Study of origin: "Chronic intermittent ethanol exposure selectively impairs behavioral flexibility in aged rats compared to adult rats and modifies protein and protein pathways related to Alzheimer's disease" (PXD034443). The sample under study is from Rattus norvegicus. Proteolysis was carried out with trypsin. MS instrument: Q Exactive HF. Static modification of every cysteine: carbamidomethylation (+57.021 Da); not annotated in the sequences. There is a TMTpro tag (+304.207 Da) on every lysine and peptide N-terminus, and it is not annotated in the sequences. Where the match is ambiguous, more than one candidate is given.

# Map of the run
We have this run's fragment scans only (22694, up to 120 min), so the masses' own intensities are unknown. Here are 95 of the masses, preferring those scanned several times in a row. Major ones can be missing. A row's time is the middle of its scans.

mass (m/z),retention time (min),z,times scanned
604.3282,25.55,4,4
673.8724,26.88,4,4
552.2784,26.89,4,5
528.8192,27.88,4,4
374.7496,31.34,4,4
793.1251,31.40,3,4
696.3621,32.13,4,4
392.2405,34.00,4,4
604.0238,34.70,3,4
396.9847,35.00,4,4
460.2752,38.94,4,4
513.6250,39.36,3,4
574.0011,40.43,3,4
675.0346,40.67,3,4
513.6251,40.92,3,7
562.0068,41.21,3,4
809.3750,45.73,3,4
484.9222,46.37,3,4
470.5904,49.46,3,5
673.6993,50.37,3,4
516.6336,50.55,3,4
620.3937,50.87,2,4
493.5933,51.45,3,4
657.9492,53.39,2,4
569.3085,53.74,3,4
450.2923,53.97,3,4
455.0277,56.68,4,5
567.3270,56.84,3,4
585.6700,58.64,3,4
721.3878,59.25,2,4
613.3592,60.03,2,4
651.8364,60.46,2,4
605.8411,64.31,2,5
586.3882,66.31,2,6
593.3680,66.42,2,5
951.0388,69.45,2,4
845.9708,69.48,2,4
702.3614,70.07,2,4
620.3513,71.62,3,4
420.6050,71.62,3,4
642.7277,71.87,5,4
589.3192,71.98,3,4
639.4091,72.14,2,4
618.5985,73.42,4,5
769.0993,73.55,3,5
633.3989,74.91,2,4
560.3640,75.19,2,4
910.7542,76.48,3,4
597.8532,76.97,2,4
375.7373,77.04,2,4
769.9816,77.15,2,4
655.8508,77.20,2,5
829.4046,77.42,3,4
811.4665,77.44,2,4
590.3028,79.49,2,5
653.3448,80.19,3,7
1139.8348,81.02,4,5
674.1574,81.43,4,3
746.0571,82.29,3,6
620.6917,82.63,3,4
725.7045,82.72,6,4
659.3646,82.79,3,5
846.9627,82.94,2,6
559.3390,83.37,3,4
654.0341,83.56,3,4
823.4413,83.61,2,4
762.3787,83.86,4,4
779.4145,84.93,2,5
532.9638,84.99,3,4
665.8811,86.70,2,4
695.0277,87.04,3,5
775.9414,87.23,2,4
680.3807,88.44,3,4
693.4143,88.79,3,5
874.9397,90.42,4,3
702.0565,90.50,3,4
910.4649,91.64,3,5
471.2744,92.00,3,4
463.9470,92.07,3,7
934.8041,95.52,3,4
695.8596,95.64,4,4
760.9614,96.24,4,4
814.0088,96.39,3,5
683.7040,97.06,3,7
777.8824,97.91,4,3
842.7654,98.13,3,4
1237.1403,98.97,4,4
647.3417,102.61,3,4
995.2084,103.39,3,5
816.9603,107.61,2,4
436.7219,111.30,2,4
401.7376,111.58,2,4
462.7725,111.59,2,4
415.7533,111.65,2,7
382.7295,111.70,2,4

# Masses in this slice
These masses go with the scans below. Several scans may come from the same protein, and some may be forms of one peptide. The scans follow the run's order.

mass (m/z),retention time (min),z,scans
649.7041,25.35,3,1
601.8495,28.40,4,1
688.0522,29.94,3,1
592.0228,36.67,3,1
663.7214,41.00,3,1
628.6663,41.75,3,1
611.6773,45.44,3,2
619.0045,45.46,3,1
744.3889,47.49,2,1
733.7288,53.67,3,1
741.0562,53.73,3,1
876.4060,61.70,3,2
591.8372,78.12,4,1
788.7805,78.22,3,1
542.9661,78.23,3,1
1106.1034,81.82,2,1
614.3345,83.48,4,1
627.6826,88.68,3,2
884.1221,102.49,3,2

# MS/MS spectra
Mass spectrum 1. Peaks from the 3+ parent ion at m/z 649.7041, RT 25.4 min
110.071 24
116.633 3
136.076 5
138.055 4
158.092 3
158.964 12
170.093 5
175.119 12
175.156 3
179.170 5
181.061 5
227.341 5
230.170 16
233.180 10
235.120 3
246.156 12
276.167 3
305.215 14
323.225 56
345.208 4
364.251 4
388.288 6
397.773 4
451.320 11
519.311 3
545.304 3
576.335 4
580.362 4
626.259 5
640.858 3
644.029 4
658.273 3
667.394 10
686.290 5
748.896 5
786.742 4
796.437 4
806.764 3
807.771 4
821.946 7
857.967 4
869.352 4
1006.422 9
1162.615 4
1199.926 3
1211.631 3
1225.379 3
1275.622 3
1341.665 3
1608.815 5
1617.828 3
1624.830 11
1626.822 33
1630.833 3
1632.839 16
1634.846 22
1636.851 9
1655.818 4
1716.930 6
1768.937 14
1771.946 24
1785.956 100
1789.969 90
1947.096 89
Potential peptides:
1) GKNENESEK (0.90)
Protein: Eukaryotic translation initiation factor 1A (Eif1a, Q6VV72)
Peak identities:
305.215: cleaved tag
397.773: b2++
451.320: y1
519.311: b4++
576.335: b5++
580.362: y2
640.858: b6++
644.029: parent-NH3+++
667.394: y3
748.896: b8++
796.437: y4
1947.096: parent

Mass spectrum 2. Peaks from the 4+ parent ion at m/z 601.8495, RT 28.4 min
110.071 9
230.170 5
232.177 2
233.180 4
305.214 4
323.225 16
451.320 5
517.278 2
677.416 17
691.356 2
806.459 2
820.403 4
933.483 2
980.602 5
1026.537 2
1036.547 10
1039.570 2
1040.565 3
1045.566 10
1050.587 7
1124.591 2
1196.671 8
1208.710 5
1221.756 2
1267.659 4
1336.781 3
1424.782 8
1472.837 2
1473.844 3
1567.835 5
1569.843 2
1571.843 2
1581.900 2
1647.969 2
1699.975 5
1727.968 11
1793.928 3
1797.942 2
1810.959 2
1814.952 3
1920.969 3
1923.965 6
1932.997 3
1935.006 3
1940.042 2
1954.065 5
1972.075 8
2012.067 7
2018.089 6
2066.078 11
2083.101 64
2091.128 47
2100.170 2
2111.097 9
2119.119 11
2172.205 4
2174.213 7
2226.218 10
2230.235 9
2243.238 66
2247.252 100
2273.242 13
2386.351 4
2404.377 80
Potential peptides:
1) QKN[Deamidated]LDRPHEPEK (0.85)
Protein: Actin-binding protein WASF1 (Wasf1, Q5BJU7)
Peak identities:
110.071: Imm-H
305.214: cleaved tag
451.320: y1
677.416: y3
806.459: y4
980.602: b3
1040.565: y6
1196.671: y7
1208.710: b5
1424.782: y9
1581.900: b8-NH3
1699.975: a9
1727.968: b9
1954.065: b11
2404.377: parent

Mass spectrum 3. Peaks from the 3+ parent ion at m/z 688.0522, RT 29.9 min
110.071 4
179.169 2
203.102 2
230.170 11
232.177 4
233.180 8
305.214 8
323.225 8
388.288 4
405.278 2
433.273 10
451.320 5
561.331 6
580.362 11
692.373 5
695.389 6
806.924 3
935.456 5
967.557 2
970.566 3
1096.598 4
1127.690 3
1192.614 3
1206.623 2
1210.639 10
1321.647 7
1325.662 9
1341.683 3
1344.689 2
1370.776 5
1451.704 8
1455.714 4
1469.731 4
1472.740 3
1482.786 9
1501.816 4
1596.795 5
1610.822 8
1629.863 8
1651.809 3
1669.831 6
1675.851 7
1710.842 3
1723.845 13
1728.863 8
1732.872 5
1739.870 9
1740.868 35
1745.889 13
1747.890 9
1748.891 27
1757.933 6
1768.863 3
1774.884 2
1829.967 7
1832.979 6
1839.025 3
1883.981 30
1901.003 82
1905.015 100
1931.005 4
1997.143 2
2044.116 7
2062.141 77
Potential peptides:
1) QQMNEKDEK (0.90)
Protein: Nucleoprotein TPR (Tpr, F1MA98)
Peak identities:
305.214: cleaved tag
405.278: a1
433.273: b1
451.320: y1
561.331: b2
580.362: y2
692.373: b3
695.389: y3
806.924: y8-NH3++
935.456: b5
1127.690: y4
1370.776: y6
1482.786: b7
1501.816: y7
1629.863: y8
2062.141: parent

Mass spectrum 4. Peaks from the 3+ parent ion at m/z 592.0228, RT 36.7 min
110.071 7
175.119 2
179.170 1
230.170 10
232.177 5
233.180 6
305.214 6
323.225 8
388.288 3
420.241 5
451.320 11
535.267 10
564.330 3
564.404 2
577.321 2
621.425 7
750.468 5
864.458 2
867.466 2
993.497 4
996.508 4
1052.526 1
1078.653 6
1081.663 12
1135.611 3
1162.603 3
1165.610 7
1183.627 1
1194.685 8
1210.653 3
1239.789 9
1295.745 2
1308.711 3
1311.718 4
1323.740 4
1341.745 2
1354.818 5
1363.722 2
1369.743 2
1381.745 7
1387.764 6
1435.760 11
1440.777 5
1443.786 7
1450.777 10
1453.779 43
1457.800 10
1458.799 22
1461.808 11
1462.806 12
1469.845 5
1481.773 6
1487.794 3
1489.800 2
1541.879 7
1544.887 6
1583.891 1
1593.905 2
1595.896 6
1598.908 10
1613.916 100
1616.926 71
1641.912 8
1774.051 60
Potential peptides:
1) DDGKEGLK (0.90)
Protein: Actin-binding protein WASF1 (Wasf1, Q5BJU7)
Peak identities:
305.214: cleaved tag
420.241: b1
451.320: y1
535.267: b2
564.404: y2
577.321: b5++
621.425: y3
750.468: y4
1210.653: b6
1239.789: y6
1295.745: a7
1323.740: b7
1354.818: y7
1774.051: parent

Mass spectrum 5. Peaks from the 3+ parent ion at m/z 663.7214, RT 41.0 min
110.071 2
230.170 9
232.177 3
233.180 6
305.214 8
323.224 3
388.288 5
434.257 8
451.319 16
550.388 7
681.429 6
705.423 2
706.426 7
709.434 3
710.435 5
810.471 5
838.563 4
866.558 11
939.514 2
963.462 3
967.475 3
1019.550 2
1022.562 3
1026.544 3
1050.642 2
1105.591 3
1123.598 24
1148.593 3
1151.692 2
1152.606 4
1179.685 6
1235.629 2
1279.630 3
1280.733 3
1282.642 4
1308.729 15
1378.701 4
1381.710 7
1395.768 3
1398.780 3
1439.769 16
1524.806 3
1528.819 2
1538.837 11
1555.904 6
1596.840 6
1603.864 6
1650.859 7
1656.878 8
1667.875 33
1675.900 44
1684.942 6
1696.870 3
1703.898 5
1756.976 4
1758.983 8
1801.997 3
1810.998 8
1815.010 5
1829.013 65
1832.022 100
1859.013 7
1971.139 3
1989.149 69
Potential peptides:
1) EKPSEEMVK (0.99)
Protein: Integrator complex subunit 3 (Ints3, D3ZUT9)
Peak identities:
305.214: cleaved tag
434.257: b1
451.319: y1
550.388: y2
681.429: y3
810.471: y4
838.563: a2
866.558: b2
939.514: y5
1026.544: y6
1050.642: b4
1105.591: y7-H2O
1123.598: y7
1151.692: a5
1179.685: b5
1280.733: a6
1308.729: b6
1439.769: b7
1538.837: b8
1555.904: y8
1989.149: parent

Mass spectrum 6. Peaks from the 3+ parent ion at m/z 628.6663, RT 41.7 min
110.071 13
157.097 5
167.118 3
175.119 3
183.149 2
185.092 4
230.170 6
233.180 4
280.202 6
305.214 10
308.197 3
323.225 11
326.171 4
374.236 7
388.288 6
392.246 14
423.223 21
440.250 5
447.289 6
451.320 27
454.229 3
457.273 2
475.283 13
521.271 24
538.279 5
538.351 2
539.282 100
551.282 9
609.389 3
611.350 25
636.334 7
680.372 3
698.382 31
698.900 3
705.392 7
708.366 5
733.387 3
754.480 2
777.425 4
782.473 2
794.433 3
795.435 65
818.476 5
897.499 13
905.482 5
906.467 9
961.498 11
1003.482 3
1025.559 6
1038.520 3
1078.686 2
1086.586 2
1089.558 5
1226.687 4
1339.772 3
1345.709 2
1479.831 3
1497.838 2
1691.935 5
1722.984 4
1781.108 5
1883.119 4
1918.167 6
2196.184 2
Potential peptides:
1) SM[Oxidation]PPLDQPSCK (0.99)
Protein: Endophilin-A2 (Sh3gl1, O35964)
Peak identities:
157.097: internal PS-CO
185.092: internal PS
305.214: cleaved tag
308.197: internal PPL
326.171: internal PLD
392.246: b1
423.223: internal PPLD
451.320: y1
454.229: internal PLDQ
475.283: b2-CH4SO
521.271: b2-H2O
539.282: b2
551.282: internal PPLDQ
611.350: y2
636.334: b3
680.372: y3-H2O
698.382: y3
705.392: a4
733.387: b4
777.425: y4-H2O
782.473: b5-CH4SO
795.435: y4
897.499: b6-CH4SO
905.482: y5-H2O
906.467: y5-NH3
961.498: b6
1025.559: b7-CH4SO
1038.520: y6
1089.558: b7
1345.709: y9

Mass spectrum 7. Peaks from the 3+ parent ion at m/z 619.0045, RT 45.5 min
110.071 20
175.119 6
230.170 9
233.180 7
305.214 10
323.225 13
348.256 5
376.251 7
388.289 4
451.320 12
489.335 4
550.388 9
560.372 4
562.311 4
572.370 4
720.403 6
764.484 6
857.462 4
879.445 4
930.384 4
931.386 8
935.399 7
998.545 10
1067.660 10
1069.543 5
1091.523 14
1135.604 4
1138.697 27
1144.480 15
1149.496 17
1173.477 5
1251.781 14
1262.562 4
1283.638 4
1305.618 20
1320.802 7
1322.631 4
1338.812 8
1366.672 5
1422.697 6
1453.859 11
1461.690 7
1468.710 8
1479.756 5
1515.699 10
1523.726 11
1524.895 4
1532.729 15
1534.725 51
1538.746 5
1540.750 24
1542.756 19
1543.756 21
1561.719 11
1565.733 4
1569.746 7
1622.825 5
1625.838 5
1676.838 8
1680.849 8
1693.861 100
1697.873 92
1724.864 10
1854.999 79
Potential peptides:
1) ALACHPDVDVK, carrying a sodium ion in place of a proton (+21.982 Da) at an undetermined site (0.90)
Protein: Armadillo repeat-containing protein 10 (Armc10, B1WBW4)
Peak identities:
110.071: Imm-H
305.214: cleaved tag
348.256: a1
376.251: b1
451.320: y1
489.335: b2
550.388: y2
560.372: b3
720.403: b4
764.484: y4
857.462: b5
998.545: y6
1091.523: b7
1135.604: y7
1305.618: b9
1366.672: y9
1479.756: y10
1854.999: parent

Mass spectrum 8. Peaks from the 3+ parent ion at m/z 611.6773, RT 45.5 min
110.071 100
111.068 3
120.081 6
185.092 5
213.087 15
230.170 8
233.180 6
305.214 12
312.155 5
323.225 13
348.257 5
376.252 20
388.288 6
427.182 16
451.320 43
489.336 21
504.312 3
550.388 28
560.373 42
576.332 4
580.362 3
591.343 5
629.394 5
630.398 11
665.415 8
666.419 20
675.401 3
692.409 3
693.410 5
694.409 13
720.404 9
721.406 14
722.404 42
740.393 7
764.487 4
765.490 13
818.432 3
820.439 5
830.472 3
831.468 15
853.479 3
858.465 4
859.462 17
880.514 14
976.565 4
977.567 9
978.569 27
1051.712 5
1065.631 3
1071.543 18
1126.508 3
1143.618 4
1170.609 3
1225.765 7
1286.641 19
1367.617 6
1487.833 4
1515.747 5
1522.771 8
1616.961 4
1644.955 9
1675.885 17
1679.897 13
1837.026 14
Relative to scan 7, this peptide measures about 21.98 Da lighter. Shared peaks include scan 7's b1, b2, b3, b4, y1, y2 and y4. Moved by the same mass: scan 7's y6 to 976.565.
Potential peptides:
1) ALACHPDVDVK (0.99)
Protein: Armadillo repeat-containing protein 10 (Armc10, B1WBW4)
Peak identities:
110.071: Imm-H
305.214: cleaved tag
312.155: internal PDV
348.257: a1
376.252: b1
427.182: internal PDVD
451.320: y1
489.336: b2
550.388: y2
560.373: b3
665.415: y3
692.409: a4
720.404: b4
764.487: y4
976.565: y6

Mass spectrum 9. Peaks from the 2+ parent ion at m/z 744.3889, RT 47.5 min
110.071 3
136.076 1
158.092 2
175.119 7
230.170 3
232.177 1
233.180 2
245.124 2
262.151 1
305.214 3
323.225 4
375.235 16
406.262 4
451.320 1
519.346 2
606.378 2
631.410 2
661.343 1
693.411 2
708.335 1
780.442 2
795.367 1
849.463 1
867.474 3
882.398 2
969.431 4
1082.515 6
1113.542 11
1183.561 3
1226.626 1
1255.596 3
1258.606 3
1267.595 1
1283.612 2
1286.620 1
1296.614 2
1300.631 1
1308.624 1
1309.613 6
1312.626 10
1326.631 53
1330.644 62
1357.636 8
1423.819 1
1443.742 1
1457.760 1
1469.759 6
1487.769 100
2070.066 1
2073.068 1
Potential peptides:
1) TLSSSSMDLSR (0.99)
Protein: Kinesin light chain (Klc2, A0A8I5Y868)
Peak identities:
158.092: y1-NH3
175.119: y1
245.124: y2-NH3
262.151: y2
305.214: cleaved tag
375.235: y3
406.262: b1
519.346: b2
606.378: b3
693.411: b4
708.335: y6
780.442: b5
795.367: y7
849.463: b6-H2O
867.474: b6
882.398: y8
969.431: y9
1082.515: y10
1113.542: b8
1226.626: b9
1487.769: parent

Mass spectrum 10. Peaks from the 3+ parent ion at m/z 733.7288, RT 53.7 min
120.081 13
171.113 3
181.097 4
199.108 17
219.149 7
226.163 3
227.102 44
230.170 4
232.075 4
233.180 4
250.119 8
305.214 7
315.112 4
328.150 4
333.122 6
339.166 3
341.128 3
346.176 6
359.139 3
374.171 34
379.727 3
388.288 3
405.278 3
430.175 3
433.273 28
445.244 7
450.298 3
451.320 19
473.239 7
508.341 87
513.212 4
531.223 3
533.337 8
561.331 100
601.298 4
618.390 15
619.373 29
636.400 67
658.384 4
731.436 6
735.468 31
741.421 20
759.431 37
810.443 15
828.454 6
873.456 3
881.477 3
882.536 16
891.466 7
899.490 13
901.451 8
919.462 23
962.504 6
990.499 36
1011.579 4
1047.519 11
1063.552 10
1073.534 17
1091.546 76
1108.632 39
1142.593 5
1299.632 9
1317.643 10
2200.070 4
Potential peptides:
1) QQPTCATPEFVQGK (0.99)
Protein: Leucine rich repeat neuronal 6A, isoform CRA_a (Lingo1, A6J4R0)
Peak identities:
120.081: Imm-F
171.113: internal PT-CO
181.097: internal PT-H2O
199.108: internal PT
226.163: y1++
227.102: internal PE
232.075: internal CA
305.214: cleaved tag
315.112: internal TCA-H2O
328.150: internal TPE
333.122: internal TCA
341.128: internal PTC-H2O
359.139: internal PTC
374.171: internal PEF
405.278: a1
430.175: internal PTCA
433.273: b1
451.320: y1
473.239: internal PEFV
508.341: y2
531.223: internal PTCAT
533.337: a2
561.331: b2
601.298: internal PEFVQ
618.390: y3-H2O
619.373: y3-NH3
636.400: y3
658.384: b3
731.436: a4
735.468: y4
741.421: b4-H2O
759.431: b4
882.536: y5
891.466: a5
901.451: b5-H2O
919.462: b5
962.504: a6
990.499: b6
1011.579: y6
1063.552: a7
1073.534: b7-H2O
1091.546: b7
1108.632: y7
1299.632: b9-H2O
1317.643: b9

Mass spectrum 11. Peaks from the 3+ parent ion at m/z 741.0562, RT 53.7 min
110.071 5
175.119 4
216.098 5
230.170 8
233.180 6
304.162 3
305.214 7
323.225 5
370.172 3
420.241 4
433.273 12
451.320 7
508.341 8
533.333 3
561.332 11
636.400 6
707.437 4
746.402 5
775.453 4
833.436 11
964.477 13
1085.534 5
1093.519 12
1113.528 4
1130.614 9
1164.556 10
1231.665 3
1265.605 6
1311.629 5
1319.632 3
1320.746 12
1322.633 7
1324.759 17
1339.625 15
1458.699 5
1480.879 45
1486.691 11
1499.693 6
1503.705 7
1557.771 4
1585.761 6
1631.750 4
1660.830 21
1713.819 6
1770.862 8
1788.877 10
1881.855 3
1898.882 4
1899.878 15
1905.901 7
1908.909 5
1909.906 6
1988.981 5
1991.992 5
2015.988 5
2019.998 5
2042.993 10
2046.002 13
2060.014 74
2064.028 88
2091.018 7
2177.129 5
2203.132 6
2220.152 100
Against scan 10, this peptide measures about 21.98 Da heavier. Shared peaks include scan 10's b1, b2, y1, y2 and y3. Moved by the same mass: that scan's b9 to 1339.625, y7 to 1130.614.
Potential peptides:
1) QQPTCATPEFVQGK, carrying a sodium ion in place of a proton (+21.982 Da) at an undetermined site (0.90)
Protein: Leucine rich repeat neuronal 6A, isoform CRA_a (Lingo1, A6J4R0)
Peak identities:
305.214: cleaved tag
433.273: b1
451.320: y1
508.341: y2
533.333: a2
561.332: b2
636.400: y3
1130.614: y7
1231.665: y8
1311.629: a9
1339.625: b9
1458.699: a10
1486.691: b10
1557.771: a11
1585.761: b11
1660.830: y12
1713.819: b12
1788.877: y13

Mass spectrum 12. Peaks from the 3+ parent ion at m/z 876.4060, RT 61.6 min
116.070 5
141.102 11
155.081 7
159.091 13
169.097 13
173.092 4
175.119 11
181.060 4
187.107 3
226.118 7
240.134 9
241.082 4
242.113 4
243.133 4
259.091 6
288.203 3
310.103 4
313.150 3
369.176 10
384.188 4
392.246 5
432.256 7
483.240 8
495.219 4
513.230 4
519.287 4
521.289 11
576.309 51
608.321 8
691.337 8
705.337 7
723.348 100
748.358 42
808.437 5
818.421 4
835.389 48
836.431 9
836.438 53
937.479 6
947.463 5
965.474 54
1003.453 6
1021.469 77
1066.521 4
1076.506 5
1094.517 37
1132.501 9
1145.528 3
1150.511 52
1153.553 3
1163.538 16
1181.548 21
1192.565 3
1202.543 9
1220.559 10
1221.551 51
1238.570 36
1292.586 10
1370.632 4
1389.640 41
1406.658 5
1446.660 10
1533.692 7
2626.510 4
Potential peptides:
1) SESDLEESGPAAEWSGDGSGSLR (0.99)
Protein: Kinesin light chain (Klc2, A0A8I5Y868)
Peak identities:
141.102: internal PA-CO
155.081: internal GP
159.091: Imm-W
169.097: internal PA
175.119: y1
226.118: internal GPA
240.134: internal PAA
241.082: internal EE-H2O
242.113: internal SGP
243.133: internal LE
259.091: internal EE
288.203: y2
313.150: internal SGPA
369.176: internal PAAE
392.246: b1
432.256: y4
519.287: y5
521.289: b2
576.309: y6
608.321: b3
691.337: y7
705.337: b4-H2O
723.348: b4
748.358: y8
808.437: a5
818.421: b5-H2O
835.389: y9
836.431: b5
937.479: a6
947.463: b6-H2O
965.474: b6
1003.453: y10-H2O
1021.469: y10
1066.521: a7
1076.506: b7-H2O
1094.517: b7
1132.501: y11-H2O
1150.511: y11
1153.553: a8
1163.538: b8-H2O
1181.548: b8
1220.559: b9-H2O
1221.551: y12
1238.570: b9
1292.586: y13
1389.640: y14
1406.658: b11
1446.660: y15
1533.692: y16

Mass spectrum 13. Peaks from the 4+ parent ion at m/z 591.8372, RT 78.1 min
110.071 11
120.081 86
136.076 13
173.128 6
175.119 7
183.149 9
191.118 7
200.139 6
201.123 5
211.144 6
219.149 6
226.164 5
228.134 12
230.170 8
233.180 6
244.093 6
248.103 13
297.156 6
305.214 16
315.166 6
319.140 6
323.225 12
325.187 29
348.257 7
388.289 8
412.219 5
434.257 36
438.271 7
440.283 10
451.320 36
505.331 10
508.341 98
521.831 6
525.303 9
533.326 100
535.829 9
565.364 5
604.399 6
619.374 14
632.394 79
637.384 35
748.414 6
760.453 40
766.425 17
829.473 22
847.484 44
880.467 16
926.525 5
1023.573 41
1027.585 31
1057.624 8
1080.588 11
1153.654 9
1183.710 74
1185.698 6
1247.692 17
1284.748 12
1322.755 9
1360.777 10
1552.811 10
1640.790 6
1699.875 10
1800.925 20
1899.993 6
Potential peptides:
1) EVVQSPLNISLNEEGK (0.99)
Protein: Nucleoprotein TPR (Tpr, F1MA98)
Peak identities:
173.128: internal IS-CO
183.149: internal PL-CO
200.139: internal VQ-CO
201.123: internal IS
211.144: internal PL
226.164: y1++
228.134: internal VQ
244.093: internal NE
297.156: internal VQS-H2O
305.214: cleaved tag
315.166: internal VQS
325.187: internal PLN
412.219: internal VQSP
434.257: b1
438.271: internal PLNI
451.320: y1
505.331: a2
508.341: y2
525.303: internal PLNIS
533.326: b2
604.399: a3
619.374: y3-H2O
632.394: b3
637.384: y3
748.414: y4-H2O
760.453: b4
766.425: y4
829.473: b5-H2O
847.484: b5
880.467: y5
926.525: b6-H2O
1057.624: b7
1080.588: y7
1153.654: b8-H2O
1284.748: b9

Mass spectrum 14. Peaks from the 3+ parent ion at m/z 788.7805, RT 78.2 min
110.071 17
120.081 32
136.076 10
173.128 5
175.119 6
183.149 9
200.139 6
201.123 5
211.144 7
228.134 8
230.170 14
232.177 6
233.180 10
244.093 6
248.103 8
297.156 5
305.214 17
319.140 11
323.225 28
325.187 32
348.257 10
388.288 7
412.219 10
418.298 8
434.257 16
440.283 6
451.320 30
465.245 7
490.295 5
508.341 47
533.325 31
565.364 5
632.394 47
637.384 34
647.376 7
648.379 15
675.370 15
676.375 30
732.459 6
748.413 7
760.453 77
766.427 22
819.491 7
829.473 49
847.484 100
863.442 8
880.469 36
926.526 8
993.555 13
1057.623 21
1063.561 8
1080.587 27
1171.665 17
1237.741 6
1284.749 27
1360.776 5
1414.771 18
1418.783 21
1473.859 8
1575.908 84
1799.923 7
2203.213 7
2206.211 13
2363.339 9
The same neutral mass as scan 13, at another charge and at about the same time. The peaks in common include scan 13's b7, b9, y1, y2, y3, y4, y5 and y7.
Potential peptides:
1) EVVQSPLNISLNEEGK (0.99)
Protein: Nucleoprotein TPR (Tpr, F1MA98)
Peak identities:
173.128: internal IS-CO
183.149: internal PL-CO
200.139: internal VQ-CO
201.123: internal IS
211.144: internal PL
228.134: internal VQ
244.093: internal NE
305.214: cleaved tag
325.187: internal PLN
412.219: internal VQSP
434.257: b1
451.320: y1
508.341: y2
533.325: b2
632.394: b3
637.384: y3
732.459: a4
748.413: y4-H2O
760.453: b4
766.427: y4
819.491: a5
829.473: b5-H2O
847.484: b5
863.442: y5-NH3
880.469: y5
926.526: b6-H2O
993.555: y6
1057.623: b7
1063.561: y7-NH3
1080.587: y7
1171.665: b8
1284.749: b9

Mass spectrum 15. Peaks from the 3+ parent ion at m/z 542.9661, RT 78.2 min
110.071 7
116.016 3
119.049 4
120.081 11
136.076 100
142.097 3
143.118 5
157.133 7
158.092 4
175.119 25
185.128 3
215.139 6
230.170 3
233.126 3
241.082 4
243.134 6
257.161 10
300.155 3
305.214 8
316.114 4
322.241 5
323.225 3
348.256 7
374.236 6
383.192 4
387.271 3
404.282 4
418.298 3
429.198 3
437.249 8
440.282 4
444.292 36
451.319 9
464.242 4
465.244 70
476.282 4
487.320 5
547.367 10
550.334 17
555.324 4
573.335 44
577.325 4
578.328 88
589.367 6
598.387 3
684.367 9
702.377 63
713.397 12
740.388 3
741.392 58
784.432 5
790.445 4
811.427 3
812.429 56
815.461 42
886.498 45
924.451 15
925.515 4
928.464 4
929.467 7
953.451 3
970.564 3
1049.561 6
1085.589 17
Potential peptides:
1) CLYALEEGIVR (0.99)
Protein: Large ribosomal subunit protein bL27m (Mrpl27, A6HI62)
Peak identities:
136.076: Imm-Y
157.133: internal AL-CO
158.092: y1-NH3
175.119: y1
185.128: internal AL
215.139: internal LE-CO
243.134: internal LE
257.161: y2-NH3
300.155: internal EGI
305.214: cleaved tag
316.114: internal EEG
387.271: y3
429.198: internal LEEG
437.249: a1
444.292: y4
465.244: b1
550.334: a2
555.324: y5-H2O
573.335: y5
578.328: b2
684.367: y6-H2O
702.377: y6
713.397: a3
741.392: b3
784.432: a4
812.429: b4
815.461: y7
886.498: y8
925.515: b5
1049.561: y9

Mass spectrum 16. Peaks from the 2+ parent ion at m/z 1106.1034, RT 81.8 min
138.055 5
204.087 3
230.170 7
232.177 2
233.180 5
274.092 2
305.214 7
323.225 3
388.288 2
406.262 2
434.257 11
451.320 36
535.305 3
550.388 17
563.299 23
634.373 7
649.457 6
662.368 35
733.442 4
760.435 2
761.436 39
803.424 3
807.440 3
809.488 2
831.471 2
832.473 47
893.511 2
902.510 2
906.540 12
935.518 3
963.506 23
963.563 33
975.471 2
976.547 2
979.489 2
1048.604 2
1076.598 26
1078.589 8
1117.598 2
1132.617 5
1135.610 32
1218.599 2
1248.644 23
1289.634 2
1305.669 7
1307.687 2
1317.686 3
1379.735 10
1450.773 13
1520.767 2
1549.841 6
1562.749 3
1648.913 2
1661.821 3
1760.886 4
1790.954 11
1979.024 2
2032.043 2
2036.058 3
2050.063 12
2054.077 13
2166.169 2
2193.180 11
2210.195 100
Potential peptides:
1) EEVVAMIGDGPCVVK (0.99)
Protein: Plexin-B1 (Plxnb1, D3ZDX5)
Peak identities:
305.214: cleaved tag
406.262: a1
434.257: b1
451.320: y1
535.305: a2
550.388: y2
563.299: b2
634.373: a3
649.457: y3
662.368: b3
733.442: a4
761.436: b4
809.488: y4
832.473: b5
906.540: y5
935.518: a6
963.506: b6
963.563: y6
1048.604: a7
1076.598: b7
1078.589: y7
1117.598: y8-H2O
1135.610: y8
1248.644: b9
1305.669: b10
1379.735: y10
1450.773: y11
1549.841: y12
1562.749: b12
1648.913: y13
1661.821: b13
1760.886: b14

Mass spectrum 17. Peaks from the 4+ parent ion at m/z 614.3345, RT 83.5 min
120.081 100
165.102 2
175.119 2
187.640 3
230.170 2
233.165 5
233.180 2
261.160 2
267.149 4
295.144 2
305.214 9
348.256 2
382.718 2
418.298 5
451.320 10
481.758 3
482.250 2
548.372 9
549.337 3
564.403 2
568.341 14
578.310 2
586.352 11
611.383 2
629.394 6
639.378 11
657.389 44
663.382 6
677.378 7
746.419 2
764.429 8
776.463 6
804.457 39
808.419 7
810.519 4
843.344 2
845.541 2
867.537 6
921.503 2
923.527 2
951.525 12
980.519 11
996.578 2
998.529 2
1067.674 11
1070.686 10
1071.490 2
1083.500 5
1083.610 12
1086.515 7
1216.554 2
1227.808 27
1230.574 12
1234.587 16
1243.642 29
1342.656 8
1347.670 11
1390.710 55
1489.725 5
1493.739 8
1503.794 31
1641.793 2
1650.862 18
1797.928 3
Potential peptides:
1) PPSAFFLFCSEYRPK (0.99)
Protein: High mobility group protein B1 (Hmgb1, P63159)
Peak identities:
120.081: Imm-F
233.165: internal FL-CO
261.160: internal FL
267.149: internal FF-CO
295.144: internal FF
305.214: cleaved tag
451.320: y1
548.372: y2
568.341: b3-H2O
586.352: b3
629.394: a4
639.378: b4-H2O
657.389: b4
776.463: a5
804.457: b5
867.537: y4
923.527: a6
951.525: b6
996.578: y5
1083.610: y6
1243.642: y7
1390.710: y8
1503.794: y9
1650.862: y10
1797.928: y11

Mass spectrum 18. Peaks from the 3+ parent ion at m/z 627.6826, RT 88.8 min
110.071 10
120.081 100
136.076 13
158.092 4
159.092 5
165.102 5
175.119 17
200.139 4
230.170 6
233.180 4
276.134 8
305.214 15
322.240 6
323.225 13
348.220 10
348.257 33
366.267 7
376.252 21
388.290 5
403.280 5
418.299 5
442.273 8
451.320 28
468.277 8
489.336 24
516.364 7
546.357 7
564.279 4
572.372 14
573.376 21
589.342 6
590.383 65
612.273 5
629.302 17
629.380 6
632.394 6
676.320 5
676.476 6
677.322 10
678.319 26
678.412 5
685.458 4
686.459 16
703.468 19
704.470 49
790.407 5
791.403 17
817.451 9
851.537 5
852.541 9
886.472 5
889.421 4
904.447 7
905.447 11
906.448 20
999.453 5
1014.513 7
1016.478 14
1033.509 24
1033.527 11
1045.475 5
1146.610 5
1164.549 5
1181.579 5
Potential peptides:
1) ALTLFQNINNCLR (0.99)
Protein: Armadillo repeat-containing protein 10 (Armc10, B1WBW4)
Peak identities:
120.081: Imm-F
158.092: y1-NH3
175.119: y1
305.214: cleaved tag
348.257: a1
376.252: b1
489.336: b2
572.372: b3-H2O
590.383: b3
676.320: y5
685.458: b4-H2O
703.468: b4

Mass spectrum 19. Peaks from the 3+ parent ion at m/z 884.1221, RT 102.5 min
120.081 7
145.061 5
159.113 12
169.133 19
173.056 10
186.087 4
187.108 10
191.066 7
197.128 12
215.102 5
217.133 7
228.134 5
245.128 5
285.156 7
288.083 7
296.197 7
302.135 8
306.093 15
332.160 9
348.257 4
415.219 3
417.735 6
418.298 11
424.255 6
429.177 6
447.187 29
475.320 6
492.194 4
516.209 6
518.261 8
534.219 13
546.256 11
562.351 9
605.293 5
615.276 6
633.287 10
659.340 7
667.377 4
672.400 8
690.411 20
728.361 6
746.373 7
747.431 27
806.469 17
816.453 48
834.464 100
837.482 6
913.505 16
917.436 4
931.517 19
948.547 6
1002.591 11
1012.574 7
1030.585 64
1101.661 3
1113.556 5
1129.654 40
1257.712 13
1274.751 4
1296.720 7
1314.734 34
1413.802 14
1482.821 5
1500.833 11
Potential peptides: none found

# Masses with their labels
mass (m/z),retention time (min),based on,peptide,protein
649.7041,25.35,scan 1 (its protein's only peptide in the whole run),GKNENESEK,Eif1a (rests on one peptide)
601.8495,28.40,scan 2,QKN[Deamidated]LDRPHEPEK,Wasf1
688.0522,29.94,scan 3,QQMNEKDEK,Tpr
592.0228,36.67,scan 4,DDGKEGLK,Wasf1
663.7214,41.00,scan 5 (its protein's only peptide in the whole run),EKPSEEMVK,Ints3 (rests on one peptide)
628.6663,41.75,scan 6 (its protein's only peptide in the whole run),SM[Oxidation]PPLDQPSCK,Sh3gl1 (rests on one peptide)
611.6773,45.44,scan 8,ALACHPDVDVK,Armc10
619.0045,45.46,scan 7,ALACHPDVDVK with a sodium ion in place of a proton (+21.982 Da); the site is not settled,Armc10
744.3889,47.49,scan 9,TLSSSSMDLSR,Klc2
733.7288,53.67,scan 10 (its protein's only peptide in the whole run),QQPTCATPEFVQGK,Lingo1 (rests on one peptide)
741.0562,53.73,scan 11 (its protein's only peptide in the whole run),QQPTCATPEFVQGK with a sodium ion in place of a proton (+21.982 Da) (unlocalised),Lingo1 (rests on one peptide)
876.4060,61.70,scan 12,SESDLEESGPAAEWSGDGSGSLR,Klc2
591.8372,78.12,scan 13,EVVQSPLNISLNEEGK,Tpr
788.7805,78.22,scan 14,EVVQSPLNISLNEEGK,Tpr
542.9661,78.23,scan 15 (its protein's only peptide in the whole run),CLYALEEGIVR,Mrpl27 (rests on one peptide)
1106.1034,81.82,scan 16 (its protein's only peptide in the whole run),EEVVAMIGDGPCVVK,Plxnb1 (rests on one peptide)
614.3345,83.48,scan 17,PPSAFFLFCSEYRPK,Hmgb1
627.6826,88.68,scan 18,ALTLFQNINNCLR,Armc10
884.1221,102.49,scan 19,unassigned,-

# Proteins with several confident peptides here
- Scans 2 and 4: 2 peptides of Actin-binding protein WASF1 (Wasf1, Q5BJU7). These scans cover residues 142-149 and 181-192 of its 559 residues.
- Scans 3, 13 and 14: 2 peptides of Nucleoprotein TPR (Tpr, F1MA98). These scans cover residues 1176-1191 and 1543-1551 of its 2360 residues.
- Scans 7, 8 and 18: 2 peptides of Armadillo repeat-containing protein 10 (Armc10, B1WBW4). These scans cover residues 243-255 and 286-296 of its 306 residues.
- Scans 9 and 12: 2 peptides of Kinesin light chain (Klc2, A0A8I5Y868). These scans cover residues 589-611 and 676-686 of its 692 residues.